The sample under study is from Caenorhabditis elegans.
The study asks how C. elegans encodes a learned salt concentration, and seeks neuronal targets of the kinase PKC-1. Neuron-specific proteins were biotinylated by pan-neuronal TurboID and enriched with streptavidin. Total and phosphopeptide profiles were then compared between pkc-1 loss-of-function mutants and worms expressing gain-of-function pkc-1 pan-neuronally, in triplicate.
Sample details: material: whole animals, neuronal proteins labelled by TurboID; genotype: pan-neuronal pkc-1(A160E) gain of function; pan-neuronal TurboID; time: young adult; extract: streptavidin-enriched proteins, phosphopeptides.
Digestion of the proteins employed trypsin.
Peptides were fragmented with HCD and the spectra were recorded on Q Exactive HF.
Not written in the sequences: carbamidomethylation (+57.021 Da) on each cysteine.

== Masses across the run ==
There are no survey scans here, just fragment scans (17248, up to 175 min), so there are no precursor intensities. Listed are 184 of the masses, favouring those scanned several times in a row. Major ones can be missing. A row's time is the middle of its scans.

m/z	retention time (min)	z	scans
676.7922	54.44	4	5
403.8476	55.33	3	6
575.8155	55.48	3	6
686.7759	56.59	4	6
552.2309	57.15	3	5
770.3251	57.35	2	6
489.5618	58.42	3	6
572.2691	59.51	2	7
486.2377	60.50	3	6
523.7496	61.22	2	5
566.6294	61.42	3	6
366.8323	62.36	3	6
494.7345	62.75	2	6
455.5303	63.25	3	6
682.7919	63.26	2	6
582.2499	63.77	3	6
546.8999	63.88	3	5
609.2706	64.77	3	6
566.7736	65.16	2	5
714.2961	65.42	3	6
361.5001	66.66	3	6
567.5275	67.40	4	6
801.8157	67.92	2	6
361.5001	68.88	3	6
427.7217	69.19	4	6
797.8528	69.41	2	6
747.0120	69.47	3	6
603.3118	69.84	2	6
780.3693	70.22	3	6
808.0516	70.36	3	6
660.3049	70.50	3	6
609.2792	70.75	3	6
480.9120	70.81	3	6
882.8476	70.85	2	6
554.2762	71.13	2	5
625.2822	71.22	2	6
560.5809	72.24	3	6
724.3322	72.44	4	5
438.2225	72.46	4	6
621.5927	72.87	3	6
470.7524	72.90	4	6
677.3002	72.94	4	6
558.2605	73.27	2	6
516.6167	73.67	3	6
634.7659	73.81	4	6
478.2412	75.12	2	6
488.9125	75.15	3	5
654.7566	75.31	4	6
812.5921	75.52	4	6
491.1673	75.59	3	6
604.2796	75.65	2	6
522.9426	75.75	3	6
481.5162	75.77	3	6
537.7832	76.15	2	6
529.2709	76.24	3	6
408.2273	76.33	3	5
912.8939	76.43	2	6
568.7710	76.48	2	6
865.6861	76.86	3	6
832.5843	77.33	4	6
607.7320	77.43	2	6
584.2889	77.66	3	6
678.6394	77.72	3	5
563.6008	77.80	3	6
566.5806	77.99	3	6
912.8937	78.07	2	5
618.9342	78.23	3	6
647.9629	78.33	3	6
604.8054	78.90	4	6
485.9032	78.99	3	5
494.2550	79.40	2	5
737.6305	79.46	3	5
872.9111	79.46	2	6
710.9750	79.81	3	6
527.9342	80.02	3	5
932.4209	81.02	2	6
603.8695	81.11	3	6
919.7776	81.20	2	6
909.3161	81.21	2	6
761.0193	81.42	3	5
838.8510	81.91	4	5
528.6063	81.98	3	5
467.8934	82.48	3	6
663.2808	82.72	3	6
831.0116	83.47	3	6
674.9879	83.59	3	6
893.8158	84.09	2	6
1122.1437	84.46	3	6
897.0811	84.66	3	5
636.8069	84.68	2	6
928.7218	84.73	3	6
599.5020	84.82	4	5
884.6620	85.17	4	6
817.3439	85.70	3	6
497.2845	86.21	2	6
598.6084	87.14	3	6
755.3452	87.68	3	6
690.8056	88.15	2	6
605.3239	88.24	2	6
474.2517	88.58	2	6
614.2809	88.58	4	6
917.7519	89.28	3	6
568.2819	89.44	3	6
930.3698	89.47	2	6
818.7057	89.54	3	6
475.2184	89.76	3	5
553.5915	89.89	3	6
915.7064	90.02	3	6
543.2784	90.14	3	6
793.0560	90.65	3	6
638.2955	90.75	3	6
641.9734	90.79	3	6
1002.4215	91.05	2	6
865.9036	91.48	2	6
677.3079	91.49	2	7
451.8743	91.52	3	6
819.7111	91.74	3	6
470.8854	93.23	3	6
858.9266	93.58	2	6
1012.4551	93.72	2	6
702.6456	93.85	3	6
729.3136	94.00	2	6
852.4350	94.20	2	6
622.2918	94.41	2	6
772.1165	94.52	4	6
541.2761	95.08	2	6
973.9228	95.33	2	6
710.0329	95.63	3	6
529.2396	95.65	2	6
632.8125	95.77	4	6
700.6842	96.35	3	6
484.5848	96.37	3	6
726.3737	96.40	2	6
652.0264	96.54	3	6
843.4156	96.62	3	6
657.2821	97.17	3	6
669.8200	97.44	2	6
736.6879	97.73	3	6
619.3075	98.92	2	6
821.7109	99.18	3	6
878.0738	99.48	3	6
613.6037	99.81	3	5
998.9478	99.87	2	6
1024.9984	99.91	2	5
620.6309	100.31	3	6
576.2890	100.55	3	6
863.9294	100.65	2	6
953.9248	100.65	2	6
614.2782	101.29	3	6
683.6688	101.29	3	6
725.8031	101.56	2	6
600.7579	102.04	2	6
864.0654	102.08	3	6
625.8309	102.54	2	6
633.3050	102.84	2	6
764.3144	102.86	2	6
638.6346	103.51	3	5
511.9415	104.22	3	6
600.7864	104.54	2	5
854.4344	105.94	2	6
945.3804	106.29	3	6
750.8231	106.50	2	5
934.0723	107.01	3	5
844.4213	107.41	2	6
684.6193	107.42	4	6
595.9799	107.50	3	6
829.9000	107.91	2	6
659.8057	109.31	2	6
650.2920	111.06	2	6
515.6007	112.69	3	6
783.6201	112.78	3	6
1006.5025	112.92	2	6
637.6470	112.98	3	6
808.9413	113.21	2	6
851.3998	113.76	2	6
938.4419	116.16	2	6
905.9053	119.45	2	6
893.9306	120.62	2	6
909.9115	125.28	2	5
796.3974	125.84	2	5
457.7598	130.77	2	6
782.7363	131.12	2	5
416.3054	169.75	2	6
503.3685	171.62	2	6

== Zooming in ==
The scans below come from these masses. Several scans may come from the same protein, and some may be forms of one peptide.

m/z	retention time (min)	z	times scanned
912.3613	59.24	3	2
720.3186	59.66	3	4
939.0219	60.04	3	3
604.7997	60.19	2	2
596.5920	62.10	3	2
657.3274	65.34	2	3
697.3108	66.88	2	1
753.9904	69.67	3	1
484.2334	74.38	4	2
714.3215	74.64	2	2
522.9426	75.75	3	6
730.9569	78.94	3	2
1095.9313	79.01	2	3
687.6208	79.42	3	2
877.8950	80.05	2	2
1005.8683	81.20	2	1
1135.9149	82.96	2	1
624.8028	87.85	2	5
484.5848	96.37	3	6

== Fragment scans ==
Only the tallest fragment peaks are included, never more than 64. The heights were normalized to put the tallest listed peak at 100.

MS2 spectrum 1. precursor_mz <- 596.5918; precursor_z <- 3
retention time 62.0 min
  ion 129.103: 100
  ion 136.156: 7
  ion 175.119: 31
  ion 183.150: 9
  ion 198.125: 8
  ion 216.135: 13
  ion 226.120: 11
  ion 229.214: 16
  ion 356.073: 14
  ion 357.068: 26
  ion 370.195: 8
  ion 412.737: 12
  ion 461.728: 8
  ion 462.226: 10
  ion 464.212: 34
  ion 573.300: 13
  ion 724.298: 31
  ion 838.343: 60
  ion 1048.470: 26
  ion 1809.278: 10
Fragment matches:
  175.119 y1 +R
  464.212 y4 +SSD
  724.298 y6 +EM
  838.343 y7 +N
  1048.470 y9 +PI
  216.135 b2 +SK
  573.300 b5 +DNK
  198.125 b2-H2O
  370.195 b7-H3PO4++
Rank 1: SKDNKS[Phospho]PINEMSSDR
ID confidence: 0.95
Alternative assignments: nothing close

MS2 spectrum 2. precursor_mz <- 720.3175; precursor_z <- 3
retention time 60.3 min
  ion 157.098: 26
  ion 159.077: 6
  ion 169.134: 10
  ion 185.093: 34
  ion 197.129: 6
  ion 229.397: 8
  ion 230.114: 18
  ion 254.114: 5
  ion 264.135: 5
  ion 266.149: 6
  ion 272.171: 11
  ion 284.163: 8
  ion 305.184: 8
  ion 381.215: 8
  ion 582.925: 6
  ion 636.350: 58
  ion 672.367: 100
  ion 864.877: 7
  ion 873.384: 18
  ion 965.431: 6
Fragment matches:
  305.184 y3 +SAK
  636.350 y6 +PPH
  873.384 y16++
  965.431 y18++ +PS
  230.114 b3 +AAS
  864.877 y16-NH3++
  266.149 SPV-H2O internal
  284.163 SPV internal
  381.215 PSPV internal
Rank 1: AASPSPVSSENNNTS[Phospho]PPHSAK
ID confidence: 0.40
Alternative assignments: AASPSPVS[Phospho]SENNNTSPPHSAK (prob. 0.05); AASPSPVSS[Phospho]ENNNTSPPHSAK (prob. 0.05)
Localization is not certain.

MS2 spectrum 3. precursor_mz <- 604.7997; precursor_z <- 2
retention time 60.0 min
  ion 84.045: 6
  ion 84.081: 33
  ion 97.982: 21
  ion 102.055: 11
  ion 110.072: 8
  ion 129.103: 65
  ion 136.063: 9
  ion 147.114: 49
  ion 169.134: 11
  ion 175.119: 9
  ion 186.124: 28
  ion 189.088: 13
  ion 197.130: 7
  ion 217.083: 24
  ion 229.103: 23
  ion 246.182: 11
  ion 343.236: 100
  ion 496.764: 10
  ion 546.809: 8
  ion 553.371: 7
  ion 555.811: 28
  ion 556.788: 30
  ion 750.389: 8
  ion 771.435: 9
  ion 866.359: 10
Fragment matches:
  147.114 y1 +K
  246.182 y2 +V
  343.236 y3 +P
  553.371 y5 +PI
  496.764 y9++
  217.083 b2 +SE
  866.359 b8
  129.103 y1-H2O
  189.088 a2
  555.811 precursor-H3PO4++
  169.134 PV-CO internal
  186.124 GK internal
  197.130 PV internal
  84.045 imm E-H2O
  84.081 imm K-NH3
  102.055 imm E
Rank 1: SEGKSS[Phospho]PIPVK
ID confidence: 0.65
Alternative assignments: SEGKS[Phospho]SPIPVK (prob. 0.30)
Localization is not certain.

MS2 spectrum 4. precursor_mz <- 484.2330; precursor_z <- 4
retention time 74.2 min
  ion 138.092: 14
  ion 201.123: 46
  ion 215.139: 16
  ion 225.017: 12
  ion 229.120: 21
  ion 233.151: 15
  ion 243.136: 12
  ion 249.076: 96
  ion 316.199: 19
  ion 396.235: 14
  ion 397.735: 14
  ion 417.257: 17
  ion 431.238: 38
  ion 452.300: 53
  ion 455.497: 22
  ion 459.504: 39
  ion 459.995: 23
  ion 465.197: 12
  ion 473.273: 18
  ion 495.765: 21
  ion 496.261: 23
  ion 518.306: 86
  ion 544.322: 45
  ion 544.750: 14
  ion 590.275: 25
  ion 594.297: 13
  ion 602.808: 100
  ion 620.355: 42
Fragment matches: nothing assigned
Rank 1: unidentified

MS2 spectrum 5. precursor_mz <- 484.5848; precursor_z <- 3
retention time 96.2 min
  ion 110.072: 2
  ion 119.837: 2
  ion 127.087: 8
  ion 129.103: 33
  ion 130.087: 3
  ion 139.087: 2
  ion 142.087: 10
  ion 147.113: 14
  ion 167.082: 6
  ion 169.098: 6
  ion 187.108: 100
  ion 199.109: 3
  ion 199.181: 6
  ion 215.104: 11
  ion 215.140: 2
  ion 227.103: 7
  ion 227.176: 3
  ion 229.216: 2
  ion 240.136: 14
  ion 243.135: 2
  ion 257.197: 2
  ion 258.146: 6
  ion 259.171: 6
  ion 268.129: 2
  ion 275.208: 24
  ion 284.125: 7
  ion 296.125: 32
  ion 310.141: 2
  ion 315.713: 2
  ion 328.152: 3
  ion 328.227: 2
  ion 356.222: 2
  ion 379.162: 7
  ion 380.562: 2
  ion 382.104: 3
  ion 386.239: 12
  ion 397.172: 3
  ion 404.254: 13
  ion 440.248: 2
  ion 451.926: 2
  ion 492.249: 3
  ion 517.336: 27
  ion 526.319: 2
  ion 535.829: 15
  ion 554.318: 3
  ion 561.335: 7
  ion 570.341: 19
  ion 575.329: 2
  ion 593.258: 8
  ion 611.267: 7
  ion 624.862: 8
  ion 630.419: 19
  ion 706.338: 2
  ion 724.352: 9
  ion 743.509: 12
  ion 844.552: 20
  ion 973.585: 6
Fragment matches:
  147.113 y1 +K
  275.208 y2 +K
  404.254 y3 +E
  517.336 y4 +I
  259.171 y4++
  630.419 y5 +L
  315.713 y5++
  743.509 y6 +L
  844.552 y7 +T
  973.585 y8 +E
  535.829 y9++ +P
  215.104 b2 +DV
  382.104 b3 +S[Phospho]
  129.103 y1-H2O
  130.087 y1-NH3
  257.197 y2-H2O
  386.239 y3-H2O
  570.341 y10-H3PO4++
  284.125 b3-H3PO4
  611.267 b6-H3PO4
  724.352 b7-H3PO4
  187.108 a2
  451.926 precursor-H3PO4+++
  199.109 PE-CO internal
  199.181 LL-CO internal
  215.140 TL internal
  227.103 PE internal
  227.176 LL internal
  240.136 EK-H2O internal
  243.135 IE internal
  258.146 EK internal
  310.141 PET-H2O internal
  328.152 PET internal
  356.222 LIE internal
  554.318 PETLL internal
Rank 1: DVS[Phospho]PETLLIEKK
ID confidence: 0.99
Alternative assignments: nothing close

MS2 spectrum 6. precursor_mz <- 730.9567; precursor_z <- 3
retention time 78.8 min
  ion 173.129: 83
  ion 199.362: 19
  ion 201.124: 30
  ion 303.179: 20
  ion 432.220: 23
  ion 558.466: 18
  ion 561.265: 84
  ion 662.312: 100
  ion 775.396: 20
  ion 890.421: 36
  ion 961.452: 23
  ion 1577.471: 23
Fragment matches:
  303.179 y2 +QR
  432.220 y3 +E
  561.265 y4 +E
  662.312 y5 +T
  775.396 y6 +L
  890.421 y7 +D
  961.452 y8 +A
  201.124 b2 +SL
  173.129 a2
Rank 1: SLSSAEDS[Phospho]EDEADLTEEQR
ID confidence: 0.30
Alternative assignments: SLS[Phospho]SAEDSEDEADLTEEQR (prob. 0.30); SLSS[Phospho]AEDSEDEADLTEEQR (prob. 0.30)
Localization is not certain.

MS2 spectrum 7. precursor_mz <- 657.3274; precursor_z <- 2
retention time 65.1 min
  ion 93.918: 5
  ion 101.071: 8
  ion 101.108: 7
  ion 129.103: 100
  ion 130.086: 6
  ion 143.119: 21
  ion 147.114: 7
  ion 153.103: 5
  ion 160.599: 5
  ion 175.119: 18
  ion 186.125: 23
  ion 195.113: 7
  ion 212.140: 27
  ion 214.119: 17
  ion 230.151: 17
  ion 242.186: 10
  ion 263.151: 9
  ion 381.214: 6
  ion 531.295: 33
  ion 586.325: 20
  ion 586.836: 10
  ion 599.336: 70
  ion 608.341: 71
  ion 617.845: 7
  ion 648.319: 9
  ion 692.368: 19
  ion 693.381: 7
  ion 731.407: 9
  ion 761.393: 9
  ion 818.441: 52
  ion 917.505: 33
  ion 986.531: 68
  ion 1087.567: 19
Fragment matches:
  175.119 y1 +R
  531.295 y5
  731.407 y7 +SL
  818.441 y8 +S
  917.505 y9 +V
  230.151 b2 +KT
  986.531 y10-H3PO4
  212.140 b2-H2O
  101.108 a1
  608.341 precursor-H3PO4++
  648.319 precursor-H2O++
Rank 1: KTS[Phospho]VSSLPTSAR
ID confidence: 0.98
Alternative assignments: nothing close

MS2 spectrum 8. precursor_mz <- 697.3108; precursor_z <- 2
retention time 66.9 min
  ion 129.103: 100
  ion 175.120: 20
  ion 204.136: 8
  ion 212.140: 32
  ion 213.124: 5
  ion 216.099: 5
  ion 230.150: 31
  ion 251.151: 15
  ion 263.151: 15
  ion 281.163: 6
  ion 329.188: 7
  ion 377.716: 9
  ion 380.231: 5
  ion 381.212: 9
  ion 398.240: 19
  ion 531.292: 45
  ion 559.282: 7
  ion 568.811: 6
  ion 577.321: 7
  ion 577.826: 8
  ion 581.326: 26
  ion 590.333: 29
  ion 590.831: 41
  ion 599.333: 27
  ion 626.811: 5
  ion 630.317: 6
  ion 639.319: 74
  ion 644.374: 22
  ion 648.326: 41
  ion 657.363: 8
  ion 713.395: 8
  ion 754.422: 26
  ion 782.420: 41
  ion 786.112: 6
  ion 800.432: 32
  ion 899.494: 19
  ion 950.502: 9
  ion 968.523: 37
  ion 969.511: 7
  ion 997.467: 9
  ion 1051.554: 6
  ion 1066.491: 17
Relative to scan 7, this peptide measures about 79.97 Da heavier. Shared peaks include that scan's b2, y1 and y5. Shifted by that mass: that scan's y9 to 997.467.
Fragment matches:
  175.120 y1 +R
  531.292 y5
  644.374 y6 +L
  997.467 y9 +VSS[Phospho]
  230.150 b2 +KT
  713.395 y7-H3PO4
  800.432 y8-H3PO4
  899.494 y9-H3PO4
  1066.491 y10-H3PO4
  212.140 b2-H2O
  213.124 b2-NH3
  398.240 b4-H3PO4
  648.326 precursor-H3PO4++
Rank 1: KTS[Phospho]VSS[Phospho]LPTSAR
ID confidence: 0.90
Alternative assignments: KTS[Phospho]VS[Phospho]SLPTSAR (prob. 0.10)
Localization is not certain.

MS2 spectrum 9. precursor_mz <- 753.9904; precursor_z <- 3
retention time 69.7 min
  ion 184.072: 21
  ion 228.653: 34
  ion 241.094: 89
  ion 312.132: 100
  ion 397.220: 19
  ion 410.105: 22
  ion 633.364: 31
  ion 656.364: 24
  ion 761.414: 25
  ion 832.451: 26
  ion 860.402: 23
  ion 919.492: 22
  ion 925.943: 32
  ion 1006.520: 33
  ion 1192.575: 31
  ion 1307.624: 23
Fragment matches:
  633.364 y6
  761.414 y7 +Q
  832.451 y8 +A
  919.492 y9 +S
  1006.520 y10 +S
  1192.575 y12 +GE
  1307.624 y13 +D
  925.943 y18++
  410.105 b4
  860.402 y17-H2O++
  184.072 b2-H3PO4
  241.094 b3-H3PO4
  312.132 b4-H3PO4
Rank 1: NS[Phospho]GAIEETADGESSAQSAAEKK
ID confidence: 0.90
Alternative assignments: nothing close

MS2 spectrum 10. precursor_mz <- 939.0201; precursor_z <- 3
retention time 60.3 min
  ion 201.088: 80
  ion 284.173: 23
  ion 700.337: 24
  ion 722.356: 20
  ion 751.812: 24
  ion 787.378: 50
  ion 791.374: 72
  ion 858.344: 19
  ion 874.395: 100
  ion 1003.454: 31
Fragment matches:
  284.173 y2 +HK
  700.337 y6
  787.378 y7 +S
  874.395 y8 +S
  1003.454 y9 +E
  201.088 b2 +AE
  722.356 b7
  791.374 b8-H3PO4
Rank 1: AELN[Deamidated]GHVS[Phospho]PS[Phospho]NSDDNNESSSNSQHK
ID confidence: 0.90
Alternative assignments: nothing close

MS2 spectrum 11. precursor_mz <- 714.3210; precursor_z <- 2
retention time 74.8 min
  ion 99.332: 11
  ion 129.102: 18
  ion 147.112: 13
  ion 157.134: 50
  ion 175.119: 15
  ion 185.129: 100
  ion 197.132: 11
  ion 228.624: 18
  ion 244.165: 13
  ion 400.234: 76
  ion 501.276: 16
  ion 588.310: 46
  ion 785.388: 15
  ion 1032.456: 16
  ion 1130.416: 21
Fragment matches:
  175.119 y1 +R
  400.234 y3 +PQ
  501.276 y4 +T
  588.310 y5 +S
  1130.416 y10
  185.129 b2 +AL
  785.388 y8-H3PO4
  1032.456 y10-H3PO4
  157.134 a2
Rank 1: ALLSCS[Phospho]GASTPQR
ID confidence: 0.95
Alternative assignments: nothing close

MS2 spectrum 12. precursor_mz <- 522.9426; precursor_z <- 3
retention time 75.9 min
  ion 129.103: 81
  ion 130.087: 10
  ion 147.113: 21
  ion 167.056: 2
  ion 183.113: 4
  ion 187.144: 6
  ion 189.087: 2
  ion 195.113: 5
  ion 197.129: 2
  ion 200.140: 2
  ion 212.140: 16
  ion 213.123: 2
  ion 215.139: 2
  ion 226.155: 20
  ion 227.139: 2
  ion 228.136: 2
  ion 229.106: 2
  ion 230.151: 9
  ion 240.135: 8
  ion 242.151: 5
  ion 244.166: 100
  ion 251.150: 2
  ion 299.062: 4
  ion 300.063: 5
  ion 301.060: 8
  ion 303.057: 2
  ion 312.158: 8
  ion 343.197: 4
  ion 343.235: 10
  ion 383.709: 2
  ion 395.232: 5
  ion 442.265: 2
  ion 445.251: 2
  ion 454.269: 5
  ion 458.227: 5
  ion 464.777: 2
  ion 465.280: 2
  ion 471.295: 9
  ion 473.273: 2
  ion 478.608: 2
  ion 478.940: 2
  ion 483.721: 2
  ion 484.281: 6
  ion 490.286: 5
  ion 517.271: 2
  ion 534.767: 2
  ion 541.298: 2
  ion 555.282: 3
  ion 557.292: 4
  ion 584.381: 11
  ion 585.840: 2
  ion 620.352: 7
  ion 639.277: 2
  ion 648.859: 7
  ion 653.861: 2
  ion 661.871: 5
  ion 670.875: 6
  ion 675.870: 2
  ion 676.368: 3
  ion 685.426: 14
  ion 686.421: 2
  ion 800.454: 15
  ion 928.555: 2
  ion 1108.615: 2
Fragment matches:
  147.113 y1 +K
  928.555 y8
  464.777 y8++
  555.282 y9++ +T[Phospho]
  639.277 b5
  129.103 y1-H2O
  130.087 y1-NH3
  230.151 y2-H2O
  670.875 y12-H3PO4++
  541.298 b5-H3PO4
  661.871 b12-H3PO4++
  490.286 precursor-H3PO4+++
  517.271 precursor-NH3+++
  465.280 y8++ M+1
Rank 1: KVETT[Phospho]EKNVLPTK
ID confidence: 0.30
Alternative assignments: KVETT[Phospho]EKNVLTPK (prob. 0.15); KVET[Phospho]TEKNVLPTK (prob. 0.10); KVETTEKNVLPT[Phospho]K (prob. 0.05)

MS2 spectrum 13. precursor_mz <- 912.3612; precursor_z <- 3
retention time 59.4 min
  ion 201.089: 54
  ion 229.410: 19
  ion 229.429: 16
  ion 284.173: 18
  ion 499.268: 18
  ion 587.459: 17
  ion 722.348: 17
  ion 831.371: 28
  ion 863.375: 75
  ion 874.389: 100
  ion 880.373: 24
Compared with scan 10, the neutral mass is about 79.98 Da lighter. The peaks in common include that scan's b2, b7, y2 and y8.
Fragment matches:
  284.173 y2 +HK
  499.268 y4 +SQ
  874.389 y8
  201.089 b2 +AE
  722.348 b7
Rank 1: AELN[Deamidated]GHVS[Phospho]PSNSDDNNESSSNSQHK
ID confidence: 0.55
Alternative assignments: nothing close

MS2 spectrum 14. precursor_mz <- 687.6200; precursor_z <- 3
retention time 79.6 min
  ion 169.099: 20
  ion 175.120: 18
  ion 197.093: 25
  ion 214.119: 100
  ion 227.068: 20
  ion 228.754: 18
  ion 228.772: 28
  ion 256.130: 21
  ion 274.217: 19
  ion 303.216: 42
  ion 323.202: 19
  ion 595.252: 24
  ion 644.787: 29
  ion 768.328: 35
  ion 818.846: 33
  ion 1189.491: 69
Fragment matches:
  175.120 y1 +R
  303.216 y2 +K
  214.119 b2 +VN
  1189.491 y10-H3PO4
  595.252 y10-H3PO4++
  644.787 y11-H3PO4++
  768.328 y13-H3PO4++
  818.846 y14-H3PO4++
  197.093 b2-NH3
Rank 1: VNLTSCVVS[Phospho]DDEDEDKR
ID confidence: 0.90
Alternative assignments: nothing close

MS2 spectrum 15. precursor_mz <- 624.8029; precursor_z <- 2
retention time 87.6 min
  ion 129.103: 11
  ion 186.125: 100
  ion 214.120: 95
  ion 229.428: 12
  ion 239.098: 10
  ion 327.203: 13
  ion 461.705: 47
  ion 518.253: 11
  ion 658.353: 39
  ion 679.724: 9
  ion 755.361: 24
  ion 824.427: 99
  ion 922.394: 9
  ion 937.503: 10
Fragment matches:
  658.353 y6
  922.394 y8 +PS[Phospho]
  461.705 y8++
  518.253 y9++ +L
  214.120 b2 +NV
  327.203 b3 +L
  824.427 y8-H3PO4
  937.503 y9-H3PO4
  186.125 a2
Rank 1: NVLPS[Phospho]PTDVAR
ID confidence: 0.90
Alternative assignments: nothing close

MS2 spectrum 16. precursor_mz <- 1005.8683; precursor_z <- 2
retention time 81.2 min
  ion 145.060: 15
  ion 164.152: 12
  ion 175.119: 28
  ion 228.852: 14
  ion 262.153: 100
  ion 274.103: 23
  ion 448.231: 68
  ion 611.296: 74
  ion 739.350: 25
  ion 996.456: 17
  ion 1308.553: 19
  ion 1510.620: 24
Fragment matches:
  175.119 y1 +R
  262.153 y2 +S
  448.231 y3 +W
  611.296 y4 +Y
  739.350 y5 +Q
  996.456 y7 +EQ
  145.060 b2 +SG
  274.103 b3 +E
  1308.553 y11-H3PO4
  1510.620 y13-H3PO4
Rank 1: SGEEDSAS[Phospho]GDEQQYWSR
ID confidence: 0.85
Alternative assignments: SGEEDS[Phospho]ASGDEQQYWSR (prob. 0.10)
Localization is not certain.

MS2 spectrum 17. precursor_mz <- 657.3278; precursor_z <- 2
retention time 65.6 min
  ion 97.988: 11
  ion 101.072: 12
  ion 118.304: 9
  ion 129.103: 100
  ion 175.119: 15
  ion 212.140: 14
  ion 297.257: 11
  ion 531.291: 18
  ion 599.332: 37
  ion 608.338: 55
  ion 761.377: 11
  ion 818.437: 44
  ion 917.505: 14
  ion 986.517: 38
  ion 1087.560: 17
Same precursor as scan 7. The peaks in common include that scan's y1, y5, y8 and y9.
Fragment matches:
  175.119 y1 +R
  531.291 y5
  818.437 y8 +SSL
  917.505 y9 +V
  986.517 y10-H3PO4
  1087.560 y11-H3PO4
  212.140 b2-H2O
  608.338 precursor-H3PO4++
Rank 1: KTS[Phospho]VSSLPTSAR
ID confidence: 0.90
Alternative assignments: KT[Phospho]SVSSLPTSAR (prob. 0.10)
Localization is not certain.

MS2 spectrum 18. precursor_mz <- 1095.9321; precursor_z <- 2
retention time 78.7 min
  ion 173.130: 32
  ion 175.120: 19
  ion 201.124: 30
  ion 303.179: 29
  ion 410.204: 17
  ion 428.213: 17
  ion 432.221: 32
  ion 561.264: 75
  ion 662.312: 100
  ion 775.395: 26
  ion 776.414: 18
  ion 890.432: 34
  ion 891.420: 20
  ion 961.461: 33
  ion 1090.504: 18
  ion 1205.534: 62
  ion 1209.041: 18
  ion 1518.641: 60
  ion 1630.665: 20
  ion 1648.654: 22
Fragment matches:
  175.120 y1 +R
  303.179 y2 +Q
  432.221 y3 +E
  561.264 y4 +E
  662.312 y5 +T
  775.395 y6 +L
  890.432 y7 +D
  961.461 y8 +A
  1090.504 y9 +E
  1205.534 y10 +D
  201.124 b2 +SL
  428.213 b5-H2O
  173.130 a2
Rank 1: SLSSAEDS[Phospho]EDEADLTEEQR
ID confidence: 0.75
Alternative assignments: SLSS[Phospho]AEDSEDEADLTEEQR (prob. 0.15); SLS[Phospho]SAEDSEDEADLTEEQR (prob. 0.10)
Localization is not certain.

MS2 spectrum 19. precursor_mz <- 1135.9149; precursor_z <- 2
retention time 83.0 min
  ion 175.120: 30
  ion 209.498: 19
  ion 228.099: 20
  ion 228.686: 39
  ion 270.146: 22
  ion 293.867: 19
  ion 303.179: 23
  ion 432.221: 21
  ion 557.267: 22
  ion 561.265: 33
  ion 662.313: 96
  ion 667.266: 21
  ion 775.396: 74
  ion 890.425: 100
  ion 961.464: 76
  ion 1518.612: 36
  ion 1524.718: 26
Fragment matches:
  175.120 y1 +R
  303.179 y2 +Q
  432.221 y3 +E
  561.265 y4 +E
  662.313 y5 +T
  775.396 y6 +L
  890.425 y7 +D
  961.464 y8 +A
  1518.612 y13-H3PO4
  270.146 b3-H3PO4
Rank 1: SLS[Phospho]SAEDS[Phospho]EDEADLTEEQR
ID confidence: 0.60
Alternative assignments: SLSS[Phospho]AEDS[Phospho]EDEADLTEEQR (prob. 0.25); S[Phospho]LSSAEDS[Phospho]EDEADLTEEQR (prob. 0.15)
Localization is not certain.

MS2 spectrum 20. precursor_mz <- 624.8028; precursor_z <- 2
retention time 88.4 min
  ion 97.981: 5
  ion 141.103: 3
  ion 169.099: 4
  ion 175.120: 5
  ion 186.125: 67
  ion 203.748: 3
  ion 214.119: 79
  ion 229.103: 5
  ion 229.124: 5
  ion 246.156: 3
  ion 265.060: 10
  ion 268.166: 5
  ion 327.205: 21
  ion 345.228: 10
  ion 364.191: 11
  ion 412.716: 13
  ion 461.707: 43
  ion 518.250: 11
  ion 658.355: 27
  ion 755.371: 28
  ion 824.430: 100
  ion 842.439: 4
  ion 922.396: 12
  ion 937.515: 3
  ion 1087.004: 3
The same precursor as scan 15. Shared peaks include scan 15's b2, b3, y6, y8++ and y9++.
Fragment matches:
  175.120 y1 +R
  246.156 y2 +A
  345.228 y3 +V
  658.355 y6 +PTD
  461.707 y8++ +PS[Phospho]
  518.250 y9++ +L
  214.119 b2 +NV
  327.205 b3 +L
  364.191 y7-H3PO4++
  824.430 y8-H3PO4
  412.716 y8-H3PO4++
  937.515 y9-H3PO4
  186.125 a2
  265.060 PS[Phospho] internal
Rank 1: NVLPS[Phospho]PTDVAR
ID confidence: 0.99
Alternative assignments: nothing close

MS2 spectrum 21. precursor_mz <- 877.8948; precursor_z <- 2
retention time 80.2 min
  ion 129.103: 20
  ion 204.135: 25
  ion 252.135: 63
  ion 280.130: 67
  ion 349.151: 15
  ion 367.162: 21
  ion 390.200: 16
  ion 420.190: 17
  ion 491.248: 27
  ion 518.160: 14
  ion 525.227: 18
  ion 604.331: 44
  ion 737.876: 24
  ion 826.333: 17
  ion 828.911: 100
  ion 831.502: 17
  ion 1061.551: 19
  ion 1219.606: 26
Fragment matches:
  204.135 y2 +GK
  390.200 y4 +AD
  491.248 y5 +T
  604.331 y6 +L
  831.502 y8 +VK
  1061.551 y10 +DD
  737.876 y15++
  129.103 y1-H2O
  280.130 b3-H3PO4
  367.162 b4-H3PO4
  525.227 b6-H3PO4
  828.911 precursor-H3PO4++
Rank 1: [Acetyl]-AS[Phospho]PSASADDVKLTADGK
ID confidence: 0.98
Alternative assignments: nothing close

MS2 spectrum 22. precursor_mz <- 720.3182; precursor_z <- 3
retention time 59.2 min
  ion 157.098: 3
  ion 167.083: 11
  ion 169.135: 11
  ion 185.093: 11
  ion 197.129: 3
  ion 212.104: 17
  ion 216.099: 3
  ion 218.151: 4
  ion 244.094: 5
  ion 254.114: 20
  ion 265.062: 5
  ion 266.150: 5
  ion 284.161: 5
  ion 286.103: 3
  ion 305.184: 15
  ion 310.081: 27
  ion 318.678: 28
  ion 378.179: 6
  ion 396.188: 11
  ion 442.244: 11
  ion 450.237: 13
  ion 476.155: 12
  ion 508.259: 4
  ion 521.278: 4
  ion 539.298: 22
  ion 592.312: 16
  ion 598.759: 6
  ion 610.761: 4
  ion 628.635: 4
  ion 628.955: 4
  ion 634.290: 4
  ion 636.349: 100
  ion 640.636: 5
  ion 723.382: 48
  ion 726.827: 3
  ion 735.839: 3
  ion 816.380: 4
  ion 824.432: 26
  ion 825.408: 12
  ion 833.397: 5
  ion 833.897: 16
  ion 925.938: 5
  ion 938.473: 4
Fragment matches:
  218.151 y2 +AK
  305.184 y3 +S
  442.244 y4 +H
  539.298 y5 +P
  636.349 y6 +P
  318.678 y6++
  723.382 y7 +S
  824.432 y8 +T
  938.473 y9 +N
  833.397 y16++
  310.081 b3 +AAS[Phospho]
  726.827 y14-NH3++
  212.104 b3-H3PO4
  396.188 b5-H3PO4
  476.155 b5-H2O
  592.312 b7-H3PO4
  157.098 PS-CO internal
  167.083 PS-H2O internal
  169.135 PV-CO internal
  185.093 PS internal
  197.129 PV internal
  216.099 NT internal
  244.094 EN internal
  265.062 S[Phospho]P internal
  266.150 SPV-H2O internal
  284.161 SPV internal
Rank 1: AAS[Phospho]PSPVSSENNNTSPPHSAK
ID confidence: 0.95
Alternative assignments: nothing close

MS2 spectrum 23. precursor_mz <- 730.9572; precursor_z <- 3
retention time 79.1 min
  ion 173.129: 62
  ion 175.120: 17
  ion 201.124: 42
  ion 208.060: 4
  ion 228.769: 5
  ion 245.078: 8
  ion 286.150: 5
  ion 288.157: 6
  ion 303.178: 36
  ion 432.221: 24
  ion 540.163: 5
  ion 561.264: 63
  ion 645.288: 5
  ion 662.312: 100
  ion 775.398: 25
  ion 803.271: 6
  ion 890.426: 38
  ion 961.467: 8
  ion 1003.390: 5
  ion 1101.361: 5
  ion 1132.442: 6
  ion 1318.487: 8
Fragment matches:
  175.120 y1 +R
  303.178 y2 +Q
  432.221 y3 +E
  561.264 y4 +E
  662.312 y5 +T
  775.398 y6 +L
  890.426 y7 +D
  961.467 y8 +A
  201.124 b2 +SL
  288.157 b3 +S
  1101.361 b10
  286.150 y2-NH3
  645.288 y5-NH3
  1003.390 b10-H3PO4
  1132.442 b11-H3PO4
  1318.487 b13-H3PO4
  173.129 a2
  245.078 ED internal
Rank 1: SLSSAEDS[Phospho]EDEADLTEEQR
ID confidence: 0.50
Alternative assignments: SLSS[Phospho]AEDSEDEADLTEEQR (prob. 0.35); SLS[Phospho]SAEDSEDEADLTEEQR (prob. 0.10)
Localization is not certain.

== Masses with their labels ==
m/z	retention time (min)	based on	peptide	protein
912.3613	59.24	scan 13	AELN[Deamidated]GHVS[Phospho]PSNSDDNNESSSNSQHK (uncertain)	larp-1, if the peptide is right
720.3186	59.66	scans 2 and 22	AAS[Phospho]PSPVSSENNNTSPPHSAK	gpcp-2
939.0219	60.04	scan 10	AELN[Deamidated]GHVS[Phospho]PS[Phospho]NSDDNNESSSNSQHK	larp-1
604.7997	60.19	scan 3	SEGKSS[Phospho]PIPVK (site uncertain)	unc-33
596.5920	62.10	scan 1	SKDNKS[Phospho]PINEMSSDR	larp-1
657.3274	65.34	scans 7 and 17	KTS[Phospho]VSSLPTSAR	unc-33
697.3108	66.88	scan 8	KTS[Phospho]VSS[Phospho]LPTSAR (site uncertain)	unc-33
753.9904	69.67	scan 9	NS[Phospho]GAIEETADGESSAQSAAEKK	unc-33
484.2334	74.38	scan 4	unlabelled	-
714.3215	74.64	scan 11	ALLSCS[Phospho]GASTPQR	gpcp-2
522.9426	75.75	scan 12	KVETT[Phospho]EKNVLPTK (only a guess)	tth-1, if the peptide is right
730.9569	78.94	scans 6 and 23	SLSSAEDS[Phospho]EDEADLTEEQR (site uncertain)	szy-2
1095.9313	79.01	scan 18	SLSSAEDS[Phospho]EDEADLTEEQR (site uncertain)	szy-2
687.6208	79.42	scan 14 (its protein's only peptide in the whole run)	VNLTSCVVS[Phospho]DDEDEDKR	tub-1 (rests on one peptide)
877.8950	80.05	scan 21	[Acetyl]-AS[Phospho]PSASADDVKLTADGK	szy-2
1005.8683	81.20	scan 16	SGEEDSAS[Phospho]GDEQQYWSR (site uncertain)	larp-1
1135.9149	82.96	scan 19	SLS[Phospho]SAEDS[Phospho]EDEADLTEEQR (site uncertain)	szy-2
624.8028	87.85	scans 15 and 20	NVLPS[Phospho]PTDVAR	tth-1
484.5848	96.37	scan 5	DVS[Phospho]PETLLIEKK	Myb_DNA-bind_5 domain-containing protein (Q21345)

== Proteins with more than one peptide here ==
- Scans 1, 10 and 16: 3 peptides of La-related protein 1 (larp-1, D5MCN2). These scans cover residues 228-252 and 301-332 of its 1150 residues. Scan 13 may belong here too.
- Scans 3, 7, 8, 9 and 17: 3 peptides of Protein unc-33 (unc-33, Q01630). These scans cover residues 86-108 and 298-319 of its 854 residues.
- Scans 6, 18, 19, 21 and 23: 2 peptides of Protein phosphatase inhibitor 2 (szy-2, Q9N537). These scans cover residues 2-18 and 129-147 of its 193 residues.
- Scans 11 and 22: 2 peptides of Putative glycerophosphocholine phosphodiesterase GPCPD1 homolog 2 (gpcp-2, Q10003). These scans cover residues 723-756 of its 796 residues. Scan 2 may belong here too.